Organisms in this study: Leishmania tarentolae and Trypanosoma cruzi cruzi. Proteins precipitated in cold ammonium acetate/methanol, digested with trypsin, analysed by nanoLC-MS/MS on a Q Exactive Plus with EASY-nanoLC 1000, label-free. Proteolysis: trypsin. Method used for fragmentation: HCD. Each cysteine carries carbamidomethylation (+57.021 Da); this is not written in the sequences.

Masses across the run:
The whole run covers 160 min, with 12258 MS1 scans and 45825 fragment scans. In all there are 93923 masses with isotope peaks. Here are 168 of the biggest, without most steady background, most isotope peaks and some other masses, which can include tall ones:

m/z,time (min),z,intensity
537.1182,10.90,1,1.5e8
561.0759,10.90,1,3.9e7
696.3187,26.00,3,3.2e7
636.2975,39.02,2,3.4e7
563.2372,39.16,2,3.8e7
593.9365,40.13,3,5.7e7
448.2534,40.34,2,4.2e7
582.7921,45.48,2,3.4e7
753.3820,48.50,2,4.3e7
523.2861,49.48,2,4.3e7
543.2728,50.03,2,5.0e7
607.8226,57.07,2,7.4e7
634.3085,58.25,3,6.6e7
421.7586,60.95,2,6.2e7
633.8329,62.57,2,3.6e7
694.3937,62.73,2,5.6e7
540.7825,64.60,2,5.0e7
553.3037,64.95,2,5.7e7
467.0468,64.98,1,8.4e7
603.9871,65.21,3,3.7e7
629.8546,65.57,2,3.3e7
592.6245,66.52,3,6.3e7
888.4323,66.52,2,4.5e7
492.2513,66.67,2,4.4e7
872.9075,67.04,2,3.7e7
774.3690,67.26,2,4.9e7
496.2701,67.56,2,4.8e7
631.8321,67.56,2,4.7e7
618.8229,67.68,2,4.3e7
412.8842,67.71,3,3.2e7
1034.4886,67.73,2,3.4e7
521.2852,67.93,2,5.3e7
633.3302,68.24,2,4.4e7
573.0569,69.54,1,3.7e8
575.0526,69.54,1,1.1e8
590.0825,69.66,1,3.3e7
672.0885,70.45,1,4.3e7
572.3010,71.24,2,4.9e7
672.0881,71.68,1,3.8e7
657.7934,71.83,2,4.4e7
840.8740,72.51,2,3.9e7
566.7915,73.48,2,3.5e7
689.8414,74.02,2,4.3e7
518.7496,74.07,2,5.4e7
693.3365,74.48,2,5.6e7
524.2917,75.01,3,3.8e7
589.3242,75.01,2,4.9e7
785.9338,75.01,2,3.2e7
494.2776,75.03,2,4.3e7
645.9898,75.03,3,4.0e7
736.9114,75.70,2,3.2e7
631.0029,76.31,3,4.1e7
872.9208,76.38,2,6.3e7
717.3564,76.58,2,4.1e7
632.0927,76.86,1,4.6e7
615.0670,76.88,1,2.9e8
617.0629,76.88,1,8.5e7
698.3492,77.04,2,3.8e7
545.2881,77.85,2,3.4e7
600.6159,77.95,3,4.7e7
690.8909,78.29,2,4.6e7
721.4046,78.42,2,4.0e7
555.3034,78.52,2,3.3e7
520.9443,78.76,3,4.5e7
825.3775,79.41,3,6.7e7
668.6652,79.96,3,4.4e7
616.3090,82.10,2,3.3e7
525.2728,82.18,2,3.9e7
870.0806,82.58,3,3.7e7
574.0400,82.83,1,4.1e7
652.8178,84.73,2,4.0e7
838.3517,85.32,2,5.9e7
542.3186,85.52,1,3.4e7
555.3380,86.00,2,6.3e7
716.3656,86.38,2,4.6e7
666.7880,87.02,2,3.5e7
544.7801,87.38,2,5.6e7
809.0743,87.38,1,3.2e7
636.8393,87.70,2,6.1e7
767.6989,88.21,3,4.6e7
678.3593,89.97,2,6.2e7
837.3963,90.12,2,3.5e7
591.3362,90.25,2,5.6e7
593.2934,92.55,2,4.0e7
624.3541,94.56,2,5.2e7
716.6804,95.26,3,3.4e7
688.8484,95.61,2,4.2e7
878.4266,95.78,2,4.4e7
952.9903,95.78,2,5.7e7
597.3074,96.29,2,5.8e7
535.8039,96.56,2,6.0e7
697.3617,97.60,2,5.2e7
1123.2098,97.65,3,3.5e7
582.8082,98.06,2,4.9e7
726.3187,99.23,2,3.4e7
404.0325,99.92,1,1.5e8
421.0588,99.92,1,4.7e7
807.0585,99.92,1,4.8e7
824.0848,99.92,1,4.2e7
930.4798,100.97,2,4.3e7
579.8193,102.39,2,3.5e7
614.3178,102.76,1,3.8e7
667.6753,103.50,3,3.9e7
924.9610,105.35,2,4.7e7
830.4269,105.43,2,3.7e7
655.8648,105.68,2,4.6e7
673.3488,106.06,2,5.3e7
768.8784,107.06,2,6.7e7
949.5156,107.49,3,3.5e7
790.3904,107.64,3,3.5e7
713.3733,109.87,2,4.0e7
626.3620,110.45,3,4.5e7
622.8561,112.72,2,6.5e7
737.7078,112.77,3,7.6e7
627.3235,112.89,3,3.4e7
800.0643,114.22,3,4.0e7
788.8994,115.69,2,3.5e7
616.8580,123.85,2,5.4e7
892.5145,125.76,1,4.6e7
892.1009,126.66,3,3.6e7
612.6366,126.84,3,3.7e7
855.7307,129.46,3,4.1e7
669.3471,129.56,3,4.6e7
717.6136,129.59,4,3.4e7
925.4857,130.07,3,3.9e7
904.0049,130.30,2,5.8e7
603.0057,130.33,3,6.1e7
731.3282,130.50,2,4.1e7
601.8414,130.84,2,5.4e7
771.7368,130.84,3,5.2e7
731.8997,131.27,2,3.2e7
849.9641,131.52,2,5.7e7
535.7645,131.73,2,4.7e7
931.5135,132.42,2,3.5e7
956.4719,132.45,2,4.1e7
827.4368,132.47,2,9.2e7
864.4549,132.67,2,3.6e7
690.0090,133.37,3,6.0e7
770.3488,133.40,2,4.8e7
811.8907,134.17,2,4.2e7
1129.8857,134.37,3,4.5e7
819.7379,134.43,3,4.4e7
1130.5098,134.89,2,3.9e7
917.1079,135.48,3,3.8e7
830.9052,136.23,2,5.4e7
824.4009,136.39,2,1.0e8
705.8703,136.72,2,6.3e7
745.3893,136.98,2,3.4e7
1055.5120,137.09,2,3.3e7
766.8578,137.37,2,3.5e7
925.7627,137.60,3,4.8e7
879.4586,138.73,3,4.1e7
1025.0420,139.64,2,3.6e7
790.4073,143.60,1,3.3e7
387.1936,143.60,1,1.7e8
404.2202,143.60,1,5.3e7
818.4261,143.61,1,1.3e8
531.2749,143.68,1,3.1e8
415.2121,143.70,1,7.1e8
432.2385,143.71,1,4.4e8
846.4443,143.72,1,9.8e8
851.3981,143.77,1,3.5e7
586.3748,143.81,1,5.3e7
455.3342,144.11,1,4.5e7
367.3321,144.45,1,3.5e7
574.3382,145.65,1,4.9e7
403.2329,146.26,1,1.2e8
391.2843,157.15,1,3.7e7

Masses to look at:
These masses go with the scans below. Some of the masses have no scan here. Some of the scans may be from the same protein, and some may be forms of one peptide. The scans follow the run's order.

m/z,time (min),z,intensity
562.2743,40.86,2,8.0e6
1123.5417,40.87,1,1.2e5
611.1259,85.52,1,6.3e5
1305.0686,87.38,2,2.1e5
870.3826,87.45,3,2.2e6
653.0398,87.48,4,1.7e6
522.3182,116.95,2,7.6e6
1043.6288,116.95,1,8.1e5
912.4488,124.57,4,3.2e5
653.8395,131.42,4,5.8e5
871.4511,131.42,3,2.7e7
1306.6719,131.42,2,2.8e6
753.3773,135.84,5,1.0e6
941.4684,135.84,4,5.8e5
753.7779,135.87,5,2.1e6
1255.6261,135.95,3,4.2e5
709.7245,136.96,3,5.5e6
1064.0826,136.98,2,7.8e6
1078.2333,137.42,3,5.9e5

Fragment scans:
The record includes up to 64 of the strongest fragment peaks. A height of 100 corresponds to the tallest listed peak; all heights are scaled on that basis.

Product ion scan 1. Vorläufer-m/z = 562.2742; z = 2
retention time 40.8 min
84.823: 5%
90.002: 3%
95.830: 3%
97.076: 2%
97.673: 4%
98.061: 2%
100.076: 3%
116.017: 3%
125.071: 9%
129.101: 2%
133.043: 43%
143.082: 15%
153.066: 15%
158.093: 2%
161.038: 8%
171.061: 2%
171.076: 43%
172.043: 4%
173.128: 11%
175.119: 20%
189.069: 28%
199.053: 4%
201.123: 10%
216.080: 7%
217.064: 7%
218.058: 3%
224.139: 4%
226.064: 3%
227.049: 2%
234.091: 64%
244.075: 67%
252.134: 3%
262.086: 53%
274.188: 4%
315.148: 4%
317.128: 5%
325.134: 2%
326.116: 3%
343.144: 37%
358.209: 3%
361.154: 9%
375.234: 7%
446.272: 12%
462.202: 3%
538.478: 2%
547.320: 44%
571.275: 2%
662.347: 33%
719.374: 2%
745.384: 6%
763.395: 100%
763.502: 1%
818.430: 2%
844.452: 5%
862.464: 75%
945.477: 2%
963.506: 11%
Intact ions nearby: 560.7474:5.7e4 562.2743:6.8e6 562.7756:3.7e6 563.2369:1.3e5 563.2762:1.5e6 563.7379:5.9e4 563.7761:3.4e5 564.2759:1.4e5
Sequence: CTVTDTATVR, 99%
Peak identities: 133.04 [a1], 158.09 [y1-NH3], 173.13 [internal-TV-CO], 175.12 [y1], 201.12 [internal-TV], 234.09 [a2], 244.08 [b2-H2O], 262.09 [b2], 274.19 [y2], 343.14 [b3-H2O], 358.21 [y3-NH3], 361.15 [b3], 375.23 [y3], 446.27 [y4], 462.20 [b4], 547.32 [y5], 662.35 [y6], 745.38 [y7-H2O], 763.40 [y7], 844.45 [y8-H2O], 862.46 [y8], 963.51 [y9]

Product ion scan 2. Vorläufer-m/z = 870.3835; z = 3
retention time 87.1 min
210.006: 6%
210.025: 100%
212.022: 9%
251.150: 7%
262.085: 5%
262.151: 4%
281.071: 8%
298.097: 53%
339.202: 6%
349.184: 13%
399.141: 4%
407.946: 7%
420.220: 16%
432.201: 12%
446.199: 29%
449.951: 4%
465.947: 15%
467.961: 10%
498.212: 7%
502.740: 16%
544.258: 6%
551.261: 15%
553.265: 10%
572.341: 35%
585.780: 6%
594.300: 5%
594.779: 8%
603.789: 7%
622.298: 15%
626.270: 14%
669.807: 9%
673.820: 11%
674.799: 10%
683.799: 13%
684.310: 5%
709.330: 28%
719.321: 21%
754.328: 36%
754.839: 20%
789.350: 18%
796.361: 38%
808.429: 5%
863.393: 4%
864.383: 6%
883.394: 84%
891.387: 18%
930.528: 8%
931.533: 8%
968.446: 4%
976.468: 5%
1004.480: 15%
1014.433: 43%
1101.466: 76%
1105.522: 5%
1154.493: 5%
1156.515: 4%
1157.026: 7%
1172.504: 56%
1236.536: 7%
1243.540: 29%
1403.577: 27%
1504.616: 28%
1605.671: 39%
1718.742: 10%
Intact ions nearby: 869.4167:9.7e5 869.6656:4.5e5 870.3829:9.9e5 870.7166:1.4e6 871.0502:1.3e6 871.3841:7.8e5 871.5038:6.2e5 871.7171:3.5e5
Sequence: HCTVQQHLTTCAASMSSSAMASSR, 99%
Peak identities: 251.15 [internal-HL], 262.09 [internal-CT], 262.15 [y2], 298.10 [b2], 349.18 [y3], 399.14 [b3], 420.22 [y4], 446.20 [b7 2+], 498.21 [b4], 502.74 [b8 2+], 544.26 [b9-H2O 2+], 551.26 [y5], 553.27 [b9 2+], 594.78 [b10-H2O 2+], 603.79 [b10 2+], 622.30 [y6], 626.27 [b5], 674.80 [b11-H2O 2+], 683.80 [b11 2+], 709.33 [y7], 719.32 [b12 2+], 754.33 [b6], 754.84 [b13 2+], 789.35 [b14-H2O 2+], 796.36 [y8], 863.39 [a7], 864.38 [precursor-H2O 3+], 883.39 [y9], 891.39 [b7], 1004.48 [b8], 1014.43 [y10], 1101.47 [y11], 1105.52 [b9], 1154.49 [y12-H2O], 1156.52 [y22 2+], 1157.03 [y22 2+ M+1], 1172.50 [y12], 1236.54 [y23 2+], 1243.54 [y13], 1403.58 [y14], 1504.62 [y15], 1605.67 [y16], 1718.74 [y17]

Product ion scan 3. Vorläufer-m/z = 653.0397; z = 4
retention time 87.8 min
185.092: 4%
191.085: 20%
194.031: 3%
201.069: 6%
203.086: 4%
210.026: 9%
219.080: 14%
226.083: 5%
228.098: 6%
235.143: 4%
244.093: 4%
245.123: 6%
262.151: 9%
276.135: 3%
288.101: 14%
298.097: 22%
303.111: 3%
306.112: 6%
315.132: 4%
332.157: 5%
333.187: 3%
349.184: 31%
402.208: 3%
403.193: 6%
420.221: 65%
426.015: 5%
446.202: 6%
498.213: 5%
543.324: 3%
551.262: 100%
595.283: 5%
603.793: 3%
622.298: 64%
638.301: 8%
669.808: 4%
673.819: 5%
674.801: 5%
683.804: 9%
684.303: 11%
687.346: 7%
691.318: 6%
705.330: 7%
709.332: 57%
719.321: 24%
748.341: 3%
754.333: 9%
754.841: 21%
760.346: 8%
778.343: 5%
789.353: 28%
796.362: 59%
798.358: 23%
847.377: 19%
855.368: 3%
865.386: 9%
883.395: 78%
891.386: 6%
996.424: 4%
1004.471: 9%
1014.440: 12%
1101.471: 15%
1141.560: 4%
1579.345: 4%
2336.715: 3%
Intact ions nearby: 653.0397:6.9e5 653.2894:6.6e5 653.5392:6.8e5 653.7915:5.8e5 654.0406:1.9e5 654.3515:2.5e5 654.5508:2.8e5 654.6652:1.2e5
Same neutral mass as scan 2, in a different charge state. The peaks in common include scan 2's y4, y5, y6, y7, y8, y9, y10 and y11.
Sequence: HCTVQQHLTTCAASMSSSAMASSR, 99%
Peak identities: 191.09 [internal-SM-CO], 201.07 [internal-SM-H2O], 203.09 [internal-AM], 219.08 [internal-SM], 245.12 [y2-NH3], 262.15 [y2], 276.14 [y5 2+], 288.10 [internal-SMS-H2O], 298.10 [b2], 303.11 [internal-CAA], 306.11 [internal-SMS], 332.16 [y3-NH3], 349.18 [y3], 402.21 [y4-H2O], 403.19 [y4-NH3], 420.22 [y4], 446.20 [b7 2+], 498.21 [b4], 551.26 [y5], 595.28 [b10-NH3 2+], 603.79 [b10 2+], 622.30 [y6], 674.80 [b11-H2O 2+], 683.80 [b11 2+], 684.30 [b11 2+ M+1], 691.32 [y7-H2O], 709.33 [y7], 719.32 [b12 2+], 754.33 [b6], 754.84 [b13 2+], 778.34 [y8-H2O], 789.35 [b14-H2O 2+], 796.36 [y8], 798.36 [b14 2+], 855.37 [b15-NH3 2+], 865.39 [y9-H2O], 883.40 [y9], 891.39 [b7], 996.42 [y10-H2O], 1004.47 [b8], 1014.44 [y10], 1101.47 [y11]

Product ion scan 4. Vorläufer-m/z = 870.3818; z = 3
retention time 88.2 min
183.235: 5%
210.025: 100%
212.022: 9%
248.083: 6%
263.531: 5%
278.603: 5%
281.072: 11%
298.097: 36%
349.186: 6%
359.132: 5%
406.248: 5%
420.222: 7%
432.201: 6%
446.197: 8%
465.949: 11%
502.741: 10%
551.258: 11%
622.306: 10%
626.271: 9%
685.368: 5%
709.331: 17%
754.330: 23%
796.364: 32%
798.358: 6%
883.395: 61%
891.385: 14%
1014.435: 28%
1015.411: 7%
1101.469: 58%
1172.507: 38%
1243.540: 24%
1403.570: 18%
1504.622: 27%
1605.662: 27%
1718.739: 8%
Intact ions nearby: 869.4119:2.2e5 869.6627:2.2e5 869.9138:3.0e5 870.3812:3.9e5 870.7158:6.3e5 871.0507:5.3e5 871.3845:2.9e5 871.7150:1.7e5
The same precursor as scan 2. Shared peaks include that scan's y10, y11, y12, y13, y14, y15, y16 and y17.
Sequence: HCTVQQHLTTCAASMSSSAMASSR, 99%
Peak identities: 298.10 [b2], 349.19 [y3], 420.22 [y4], 446.20 [b7 2+], 502.74 [b8 2+], 551.26 [y5], 626.27 [b5], 709.33 [y7], 754.33 [b6], 796.36 [y8], 798.36 [b14 2+], 883.40 [y9], 891.39 [b7], 1014.44 [y10], 1101.47 [y11], 1172.51 [y12], 1243.54 [y13], 1403.57 [y14], 1504.62 [y15], 1605.66 [y16], 1718.74 [y17]

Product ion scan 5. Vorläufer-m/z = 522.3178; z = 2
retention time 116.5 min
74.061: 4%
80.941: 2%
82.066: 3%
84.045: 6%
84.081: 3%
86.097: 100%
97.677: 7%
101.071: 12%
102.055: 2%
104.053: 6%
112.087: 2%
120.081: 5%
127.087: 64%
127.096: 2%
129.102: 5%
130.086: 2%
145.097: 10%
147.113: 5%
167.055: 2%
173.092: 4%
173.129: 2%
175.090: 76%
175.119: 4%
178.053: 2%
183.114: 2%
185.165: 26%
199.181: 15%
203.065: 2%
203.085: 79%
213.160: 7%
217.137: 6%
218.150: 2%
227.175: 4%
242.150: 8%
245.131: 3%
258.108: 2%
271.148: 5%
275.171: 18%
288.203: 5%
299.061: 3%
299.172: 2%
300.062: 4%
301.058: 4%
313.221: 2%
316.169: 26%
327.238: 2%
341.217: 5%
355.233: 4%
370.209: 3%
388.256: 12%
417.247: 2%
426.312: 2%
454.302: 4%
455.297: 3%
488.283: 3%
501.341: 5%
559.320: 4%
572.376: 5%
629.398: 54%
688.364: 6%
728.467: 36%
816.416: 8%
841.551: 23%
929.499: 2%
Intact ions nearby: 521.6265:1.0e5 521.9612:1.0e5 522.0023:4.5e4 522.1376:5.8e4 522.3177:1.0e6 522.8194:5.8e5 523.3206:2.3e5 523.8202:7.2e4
Sequence: AMLVGALLGAK, 99%
Peak identities: 84.08 [imm K-NH3], 86.10 [imm L/I], 104.05 [imm M], 129.10 [y1-H2O], 130.09 [y1-NH3], 147.11 [y1], 175.09 [a2], 185.17 [internal-LV-CO], 199.18 [internal-LL-CO], 203.09 [b2], 213.16 [internal-LV], 217.14 [internal-ML-CO], 218.15 [y2], 227.18 [internal-LL], 242.15 [internal-GAL], 245.13 [internal-ML], 275.17 [y3], 316.17 [b3], 341.22 [internal-LVGA], 355.23 [internal-GALL], 388.26 [y4], 501.34 [y5], 572.38 [y6], 629.40 [y7], 728.47 [y8], 841.55 [y9]

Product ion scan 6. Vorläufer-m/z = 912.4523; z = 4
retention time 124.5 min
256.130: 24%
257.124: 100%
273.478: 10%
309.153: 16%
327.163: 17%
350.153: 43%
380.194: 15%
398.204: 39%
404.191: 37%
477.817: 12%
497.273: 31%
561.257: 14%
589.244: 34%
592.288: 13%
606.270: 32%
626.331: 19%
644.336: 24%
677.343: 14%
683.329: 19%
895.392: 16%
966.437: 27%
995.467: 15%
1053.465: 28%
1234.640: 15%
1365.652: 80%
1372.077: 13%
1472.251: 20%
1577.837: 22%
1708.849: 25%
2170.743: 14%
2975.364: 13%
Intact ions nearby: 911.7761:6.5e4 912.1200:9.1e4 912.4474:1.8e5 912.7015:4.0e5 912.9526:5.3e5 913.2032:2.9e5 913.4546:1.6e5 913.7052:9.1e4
Sequence: NAAFMAVPGTAAVFPEHVQPFVPSKSATSAETCAR, 60% or anything else, 40%
Peak identities: 256.13 [internal-PGT], 257.12 [b3], 350.15 [internal-AFM], 398.20 [internal-PGTAA], 404.19 [b4], 497.27 [internal-PGTAAV], 589.24 [b6-NH3], 606.27 [b6], 683.33 [y13 2+], 895.39 [y8], 966.44 [y9], 1053.47 [y10], 1365.65 [y13], 1708.85 [y16]

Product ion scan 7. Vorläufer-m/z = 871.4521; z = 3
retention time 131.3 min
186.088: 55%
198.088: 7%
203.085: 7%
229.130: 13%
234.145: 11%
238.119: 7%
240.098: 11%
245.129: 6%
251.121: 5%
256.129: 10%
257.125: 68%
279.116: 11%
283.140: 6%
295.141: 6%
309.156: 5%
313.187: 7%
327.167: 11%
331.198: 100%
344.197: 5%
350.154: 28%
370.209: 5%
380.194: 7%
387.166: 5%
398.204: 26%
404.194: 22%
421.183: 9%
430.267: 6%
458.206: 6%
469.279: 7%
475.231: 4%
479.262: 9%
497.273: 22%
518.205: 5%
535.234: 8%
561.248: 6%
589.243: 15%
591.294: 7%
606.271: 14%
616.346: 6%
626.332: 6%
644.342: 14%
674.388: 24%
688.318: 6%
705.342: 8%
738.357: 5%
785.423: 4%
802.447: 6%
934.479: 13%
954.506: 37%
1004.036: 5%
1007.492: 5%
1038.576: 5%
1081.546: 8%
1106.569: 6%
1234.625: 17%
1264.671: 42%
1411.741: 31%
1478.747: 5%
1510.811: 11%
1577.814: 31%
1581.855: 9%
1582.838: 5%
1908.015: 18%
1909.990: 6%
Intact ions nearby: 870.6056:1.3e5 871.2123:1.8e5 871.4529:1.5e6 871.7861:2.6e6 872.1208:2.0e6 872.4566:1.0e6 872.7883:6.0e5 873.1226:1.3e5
Sequence: NAAFMAVPGTAAVFPEHVQPFVPSK, 99%
Peak identities: 186.09 [b2], 203.09 [internal-MA], 229.13 [a3], 234.15 [y2], 238.12 [internal-PGT-H2O], 240.10 [b3-NH3], 245.13 [internal-FP], 251.12 [internal-FM-CO], 256.13 [internal-PGT], 257.13 [b3], 279.12 [internal-FM], 313.19 [y3-H2O], 327.17 [internal-PGTA], 331.20 [y3], 344.20 [internal-VFP], 350.15 [internal-AFM], 387.17 [b4-NH3], 398.20 [internal-PGTAA], 404.19 [b4], 430.27 [y4], 497.27 [internal-PGTAAV], 518.21 [b5-NH3], 535.23 [b5], 589.24 [b6-NH3], 591.29 [internal-PEHVQ], 606.27 [b6], 674.39 [y6], 688.32 [b7-NH3], 705.34 [b7], 785.42 [y7-NH3], 802.45 [y7], 954.51 [y18 2+], 1004.04 [y19 2+], 1038.58 [y9], 1264.67 [y11], 1411.74 [y12], 1510.81 [y13], 1581.86 [y14], 1908.02 [y18]

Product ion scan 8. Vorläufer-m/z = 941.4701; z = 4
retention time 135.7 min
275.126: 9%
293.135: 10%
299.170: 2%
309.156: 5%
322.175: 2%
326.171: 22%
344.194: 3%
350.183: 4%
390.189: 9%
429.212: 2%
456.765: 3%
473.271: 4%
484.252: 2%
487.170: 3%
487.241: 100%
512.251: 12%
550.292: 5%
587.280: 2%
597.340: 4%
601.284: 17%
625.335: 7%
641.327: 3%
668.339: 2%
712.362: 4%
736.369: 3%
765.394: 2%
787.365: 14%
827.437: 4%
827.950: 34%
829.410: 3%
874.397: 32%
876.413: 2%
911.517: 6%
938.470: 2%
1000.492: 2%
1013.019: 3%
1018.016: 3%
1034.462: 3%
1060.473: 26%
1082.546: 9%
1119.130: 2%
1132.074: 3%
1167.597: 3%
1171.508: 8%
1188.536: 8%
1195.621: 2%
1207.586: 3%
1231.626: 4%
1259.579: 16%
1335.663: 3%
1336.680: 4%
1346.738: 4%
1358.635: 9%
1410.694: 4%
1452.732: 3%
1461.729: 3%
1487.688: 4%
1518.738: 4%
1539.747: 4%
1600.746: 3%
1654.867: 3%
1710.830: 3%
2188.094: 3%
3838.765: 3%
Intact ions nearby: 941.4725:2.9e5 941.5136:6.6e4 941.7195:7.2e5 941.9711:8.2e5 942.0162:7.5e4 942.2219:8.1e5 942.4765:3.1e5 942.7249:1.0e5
Sequence: QIPVEWLSATADHKPVSTMALEVAQWSWNPPHH, 90%
Peak identities: 275.13 [y2-H2O], 293.14 [y2], 299.17 [internal-VAQ], 309.16 [internal-NPP], 322.18 [b3-NH3], 326.17 [internal-PVE], 390.19 [y3], 429.21 [internal-EWL], 487.24 [y4], 512.25 [internal-PVEW], 550.29 [b5-NH3], 601.28 [y5], 625.34 [internal-PVEWL], 712.36 [internal-PVEWLS], 736.37 [b6-NH3], 787.37 [y6], 874.40 [y7], 1060.47 [y8], 1171.51 [y9-NH3], 1188.54 [y9], 1259.58 [y10], 1358.64 [y11], 1487.69 [y12]

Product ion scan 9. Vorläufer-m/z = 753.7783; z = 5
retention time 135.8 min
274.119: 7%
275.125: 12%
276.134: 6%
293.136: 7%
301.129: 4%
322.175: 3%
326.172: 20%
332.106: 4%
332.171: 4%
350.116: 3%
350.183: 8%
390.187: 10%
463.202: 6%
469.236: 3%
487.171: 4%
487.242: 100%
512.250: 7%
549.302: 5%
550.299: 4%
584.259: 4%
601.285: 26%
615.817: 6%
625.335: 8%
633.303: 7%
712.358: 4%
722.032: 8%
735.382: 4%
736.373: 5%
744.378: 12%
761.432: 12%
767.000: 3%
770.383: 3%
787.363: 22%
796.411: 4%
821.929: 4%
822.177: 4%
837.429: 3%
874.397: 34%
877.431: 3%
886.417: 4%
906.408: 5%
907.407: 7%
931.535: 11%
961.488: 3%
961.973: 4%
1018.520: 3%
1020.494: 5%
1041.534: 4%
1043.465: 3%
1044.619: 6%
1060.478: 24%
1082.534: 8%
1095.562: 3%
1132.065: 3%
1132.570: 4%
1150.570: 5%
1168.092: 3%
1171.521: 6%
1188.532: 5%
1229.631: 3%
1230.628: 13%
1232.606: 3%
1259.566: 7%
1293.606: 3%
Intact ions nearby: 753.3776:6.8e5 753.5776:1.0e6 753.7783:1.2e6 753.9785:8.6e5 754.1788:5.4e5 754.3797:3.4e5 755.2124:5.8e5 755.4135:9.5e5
Sequence: QIPVEWLSATADHKPVSTMALEVAQWSWNPPHH as its M+2 isotope, 90%
Peak identities: 274.12 [internal-WS], 275.13 [y2-H2O], 293.14 [y2], 301.13 [internal-WN], 322.18 [b3-NH3], 326.17 [internal-PVE], 332.17 [internal-PPH], 390.19 [y3], 487.24 [y4], 512.25 [internal-PVEW], 549.30 [b5-H2O], 584.26 [y5-NH3], 601.29 [y5], 625.34 [internal-PVEWL], 735.38 [b6-H2O], 736.37 [b6-NH3], 787.36 [y6], 837.43 [b15 2+], 874.40 [y7], 1060.48 [y8], 1188.53 [y9], 1259.57 [y10]

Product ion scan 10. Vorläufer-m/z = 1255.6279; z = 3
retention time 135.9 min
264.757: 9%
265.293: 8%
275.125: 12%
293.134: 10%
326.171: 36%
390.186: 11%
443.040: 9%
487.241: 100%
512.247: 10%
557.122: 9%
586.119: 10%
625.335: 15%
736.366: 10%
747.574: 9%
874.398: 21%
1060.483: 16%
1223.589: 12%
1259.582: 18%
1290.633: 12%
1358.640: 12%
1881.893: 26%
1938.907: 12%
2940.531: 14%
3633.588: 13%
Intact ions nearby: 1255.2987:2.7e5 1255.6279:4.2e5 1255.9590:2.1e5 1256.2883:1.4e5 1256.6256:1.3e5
Sequence: QIPVEWLSATADHKPVSTMALEVAQWSWNPPHH as its M+2 isotope, 60% or anything else, 40%
Peak identities: 275.13 [y2-H2O], 293.13 [y2], 326.17 [internal-PVE], 390.19 [y3], 487.24 [y4], 625.34 [internal-PVEWL], 736.37 [b6-NH3], 874.40 [y7], 1060.48 [y8], 1259.58 [y10], 1358.64 [y11]

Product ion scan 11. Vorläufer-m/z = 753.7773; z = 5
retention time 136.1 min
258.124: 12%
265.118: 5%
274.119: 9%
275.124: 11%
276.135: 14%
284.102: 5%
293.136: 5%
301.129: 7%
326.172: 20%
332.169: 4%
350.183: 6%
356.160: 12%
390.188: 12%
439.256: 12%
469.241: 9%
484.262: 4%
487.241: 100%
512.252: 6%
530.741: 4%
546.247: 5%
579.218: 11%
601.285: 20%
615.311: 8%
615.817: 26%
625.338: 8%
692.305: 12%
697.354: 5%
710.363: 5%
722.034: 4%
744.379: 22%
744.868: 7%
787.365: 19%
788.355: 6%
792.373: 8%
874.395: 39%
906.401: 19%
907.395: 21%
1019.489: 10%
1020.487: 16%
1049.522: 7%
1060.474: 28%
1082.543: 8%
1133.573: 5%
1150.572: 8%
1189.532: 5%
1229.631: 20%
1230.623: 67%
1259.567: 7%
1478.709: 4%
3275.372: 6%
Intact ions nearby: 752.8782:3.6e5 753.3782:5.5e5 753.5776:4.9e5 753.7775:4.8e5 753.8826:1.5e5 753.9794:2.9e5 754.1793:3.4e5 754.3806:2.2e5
Sequence: QIPVEWLSATADHKPVSTMALEVAQWSWNPPHH as its M+2 isotope, 55% or Q(+0.98)IPVEWLSATADHKPVSTMALEVAQWSWNPPHH as its M+1 isotope, 35%
Either deamidation, or the instrument picked a heavier isotope.
Peak identities (best match): 275.12 [y2-H2O], 293.14 [y2], 326.17 [internal-PVE], 332.17 [internal-PPH], 390.19 [y3], 439.26 [internal-IPVE], 487.24 [y4], 512.25 [internal-PVEW], 530.74 [y8 2+], 601.29 [y5], 625.34 [internal-PVEWL], 787.37 [y6], 792.37 [y13-NH3 2+], 874.40 [y7], 1060.47 [y8], 1259.57 [y10]

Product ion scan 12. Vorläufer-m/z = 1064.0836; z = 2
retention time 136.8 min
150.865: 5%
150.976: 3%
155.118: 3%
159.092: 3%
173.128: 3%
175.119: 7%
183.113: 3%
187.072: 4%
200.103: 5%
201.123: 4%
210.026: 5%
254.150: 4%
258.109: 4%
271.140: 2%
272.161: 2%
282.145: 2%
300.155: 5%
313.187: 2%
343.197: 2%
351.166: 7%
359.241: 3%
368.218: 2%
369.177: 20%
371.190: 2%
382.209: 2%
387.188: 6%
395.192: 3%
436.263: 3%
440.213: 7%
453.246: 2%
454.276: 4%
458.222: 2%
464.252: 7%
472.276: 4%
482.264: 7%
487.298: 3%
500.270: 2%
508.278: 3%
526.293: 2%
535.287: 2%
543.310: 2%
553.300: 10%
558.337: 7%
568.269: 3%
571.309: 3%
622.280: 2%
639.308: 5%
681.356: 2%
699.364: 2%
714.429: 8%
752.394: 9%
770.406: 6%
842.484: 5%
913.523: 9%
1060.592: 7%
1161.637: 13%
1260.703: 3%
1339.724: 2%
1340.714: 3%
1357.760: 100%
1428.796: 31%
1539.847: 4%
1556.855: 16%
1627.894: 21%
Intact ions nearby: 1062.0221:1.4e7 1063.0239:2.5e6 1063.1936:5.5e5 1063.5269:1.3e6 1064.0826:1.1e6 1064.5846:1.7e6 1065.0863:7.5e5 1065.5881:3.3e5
Sequence: EGLSIAQAPVTFAQGVAQAIR, 99%
Peak identities: 173.13 [internal-LS-CO], 175.12 [y1], 183.11 [internal-LS-H2O], 187.07 [b2], 200.10 [internal-AQ], 201.12 [internal-LS], 271.14 [internal-AQA], 272.16 [a3], 282.15 [b3-H2O], 300.16 [b3], 313.19 [internal-IAQ], 359.24 [y3], 369.18 [b4-H2O], 387.19 [b4], 472.28 [a5], 482.26 [b5-H2O], 487.30 [y4], 500.27 [b5], 543.31 [a6], 553.30 [b6-H2O], 558.34 [y5], 571.31 [b6], 681.36 [b7-H2O], 699.36 [b7], 714.43 [y7], 752.39 [b8-H2O], 770.41 [b8], 842.48 [y8], 913.52 [y9], 1060.59 [y10], 1161.64 [y11], 1260.70 [y12], 1357.76 [y13], 1428.80 [y14], 1556.86 [y15], 1627.89 [y16]

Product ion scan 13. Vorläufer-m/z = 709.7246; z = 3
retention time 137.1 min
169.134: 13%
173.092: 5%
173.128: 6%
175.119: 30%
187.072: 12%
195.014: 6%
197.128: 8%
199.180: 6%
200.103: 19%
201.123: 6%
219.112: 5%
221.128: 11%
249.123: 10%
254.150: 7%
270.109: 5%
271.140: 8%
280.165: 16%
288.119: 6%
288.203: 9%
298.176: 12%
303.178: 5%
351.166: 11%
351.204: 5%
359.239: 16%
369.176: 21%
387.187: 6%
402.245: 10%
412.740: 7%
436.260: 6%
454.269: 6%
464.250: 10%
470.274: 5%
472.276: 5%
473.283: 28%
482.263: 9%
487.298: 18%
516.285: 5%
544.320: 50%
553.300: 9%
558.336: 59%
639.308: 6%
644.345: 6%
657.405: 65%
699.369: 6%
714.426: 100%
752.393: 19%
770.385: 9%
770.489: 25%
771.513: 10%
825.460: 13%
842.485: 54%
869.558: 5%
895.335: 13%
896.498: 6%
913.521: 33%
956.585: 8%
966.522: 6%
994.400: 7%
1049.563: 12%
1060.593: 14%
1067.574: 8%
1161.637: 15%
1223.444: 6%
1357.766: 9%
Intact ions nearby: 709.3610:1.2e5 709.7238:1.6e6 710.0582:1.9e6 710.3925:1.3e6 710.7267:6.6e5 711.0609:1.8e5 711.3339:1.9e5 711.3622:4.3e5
The same neutral mass as scan 12, at another charge and at about the same time. Shared peaks include that scan's y4, y5, y7, y8, y9, y10, y11 and y13.
Sequence: EGLSIAQAPVTFAQGVAQAIR, 99%
Peak identities: 169.13 [internal-PV-CO], 173.13 [internal-LS-CO], 175.12 [y1], 187.07 [b2], 197.13 [internal-PV], 200.10 [internal-AQ], 201.12 [internal-LS], 219.11 [internal-FA], 221.13 [internal-TF-CO], 249.12 [internal-TF], 271.14 [internal-AQA], 280.17 [internal-PVT-H2O], 288.20 [y2], 298.18 [internal-PVT], 359.24 [y3], 369.18 [b4-H2O], 387.19 [b4], 470.27 [y4-NH3], 482.26 [b5-H2O], 487.30 [y4], 516.29 [internal-PVTFA], 553.30 [b6-H2O], 558.34 [y5], 657.41 [y6], 699.37 [b7], 714.43 [y7], 752.39 [b8-H2O], 825.46 [y8-NH3], 842.49 [y8], 896.50 [y9-NH3], 913.52 [y9], 966.52 [b10], 1049.56 [b11-H2O], 1060.59 [y10], 1067.57 [b11], 1161.64 [y11], 1357.77 [y13]

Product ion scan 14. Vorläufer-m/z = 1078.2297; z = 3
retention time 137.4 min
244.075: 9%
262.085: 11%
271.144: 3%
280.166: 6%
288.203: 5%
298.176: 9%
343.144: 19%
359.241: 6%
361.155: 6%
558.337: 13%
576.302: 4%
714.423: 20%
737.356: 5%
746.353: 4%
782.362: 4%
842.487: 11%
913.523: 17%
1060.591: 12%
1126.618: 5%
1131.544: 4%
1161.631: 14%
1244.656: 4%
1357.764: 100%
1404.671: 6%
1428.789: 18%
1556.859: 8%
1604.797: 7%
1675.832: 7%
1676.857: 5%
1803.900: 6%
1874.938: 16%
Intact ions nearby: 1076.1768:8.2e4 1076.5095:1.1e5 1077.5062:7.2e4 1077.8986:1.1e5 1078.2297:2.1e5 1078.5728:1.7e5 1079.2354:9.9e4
Sequence: CTVTDTATVREGLSIAQAPVTFAQGVAQAIR as its M+1 isotope, 99%
Peak identities: 244.08 [b2-H2O], 262.09 [b2], 280.17 [internal-PVT-H2O], 288.20 [y2], 298.18 [internal-PVT], 343.14 [b3-H2O], 359.24 [y3], 361.16 [b3], 558.34 [y5], 714.42 [y7], 737.36 [b14-H2O 2+], 746.35 [b14 2+], 842.49 [y8], 913.52 [y9], 1060.59 [y10], 1161.63 [y11], 1357.76 [y13], 1404.67 [b13], 1428.79 [y14], 1556.86 [y15], 1604.80 [b15], 1675.83 [b16], 1803.90 [b17], 1874.94 [b18]

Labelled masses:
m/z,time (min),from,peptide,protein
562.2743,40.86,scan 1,CTVTDTATVR,ADP-ribosylglycohydrolase (A0A640KKD3)
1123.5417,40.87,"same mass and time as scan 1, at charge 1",CTVTDTATVR,ADP-ribosylglycohydrolase (A0A640KKD3)
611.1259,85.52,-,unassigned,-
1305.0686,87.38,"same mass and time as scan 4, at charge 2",HCTVQQHLTTCAASMSSSAMASSR,ADP-ribosylglycohydrolase (A0A640KKD3)
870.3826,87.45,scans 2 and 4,HCTVQQHLTTCAASMSSSAMASSR,ADP-ribosylglycohydrolase (A0A640KKD3)
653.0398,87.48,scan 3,HCTVQQHLTTCAASMSSSAMASSR,ADP-ribosylglycohydrolase (A0A640KKD3)
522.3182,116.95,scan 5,AMLVGALLGAK,ADP-ribosylglycohydrolase (A0A640KKD3)
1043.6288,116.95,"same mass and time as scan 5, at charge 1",AMLVGALLGAK,ADP-ribosylglycohydrolase (A0A640KKD3)
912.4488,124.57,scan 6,NAAFMAVPGTAAVFPEHVQPFVPSKSATSAETCAR (uncertain),"ADP-ribosylglycohydrolase (A0A640KKD3), if the peptide is right"
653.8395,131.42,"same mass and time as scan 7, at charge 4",NAAFMAVPGTAAVFPEHVQPFVPSK,ADP-ribosylglycohydrolase (A0A640KKD3)
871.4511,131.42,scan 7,NAAFMAVPGTAAVFPEHVQPFVPSK,ADP-ribosylglycohydrolase (A0A640KKD3)
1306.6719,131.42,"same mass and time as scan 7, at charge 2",NAAFMAVPGTAAVFPEHVQPFVPSK,ADP-ribosylglycohydrolase (A0A640KKD3)
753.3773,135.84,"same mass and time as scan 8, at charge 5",QIPVEWLSATADHKPVSTMALEVAQWSWNPPHH,ADP-ribosylglycohydrolase (A0A640KKD3)
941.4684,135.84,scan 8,QIPVEWLSATADHKPVSTMALEVAQWSWNPPHH,ADP-ribosylglycohydrolase (A0A640KKD3)
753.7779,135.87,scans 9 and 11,QIPVEWLSATADHKPVSTMALEVAQWSWNPPHH as its M+2 isotope,ADP-ribosylglycohydrolase (A0A640KKD3)
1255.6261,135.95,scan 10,QIPVEWLSATADHKPVSTMALEVAQWSWNPPHH as its M+2 isotope (uncertain),"ADP-ribosylglycohydrolase (A0A640KKD3), if the peptide is right"
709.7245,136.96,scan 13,EGLSIAQAPVTFAQGVAQAIR,ADP-ribosylglycohydrolase (A0A640KKD3)
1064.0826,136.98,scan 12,EGLSIAQAPVTFAQGVAQAIR,ADP-ribosylglycohydrolase (A0A640KKD3)
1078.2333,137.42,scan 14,CTVTDTATVREGLSIAQAPVTFAQGVAQAIR as its M+1 isotope,ADP-ribosylglycohydrolase (A0A640KKD3)

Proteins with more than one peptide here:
- Scans 1, 2, 3, 4, 5, 7, 8, 9, 11, 12, 13 and 14: 7 peptides of ADP-ribosylglycohydrolase (LtaPh_2826700, A0A640KKD3). These scans cover residues 270-294, 305-328, 334-364, 373-383 and 388-420 of its 420 residues. Scans 6 and 10 may belong here too.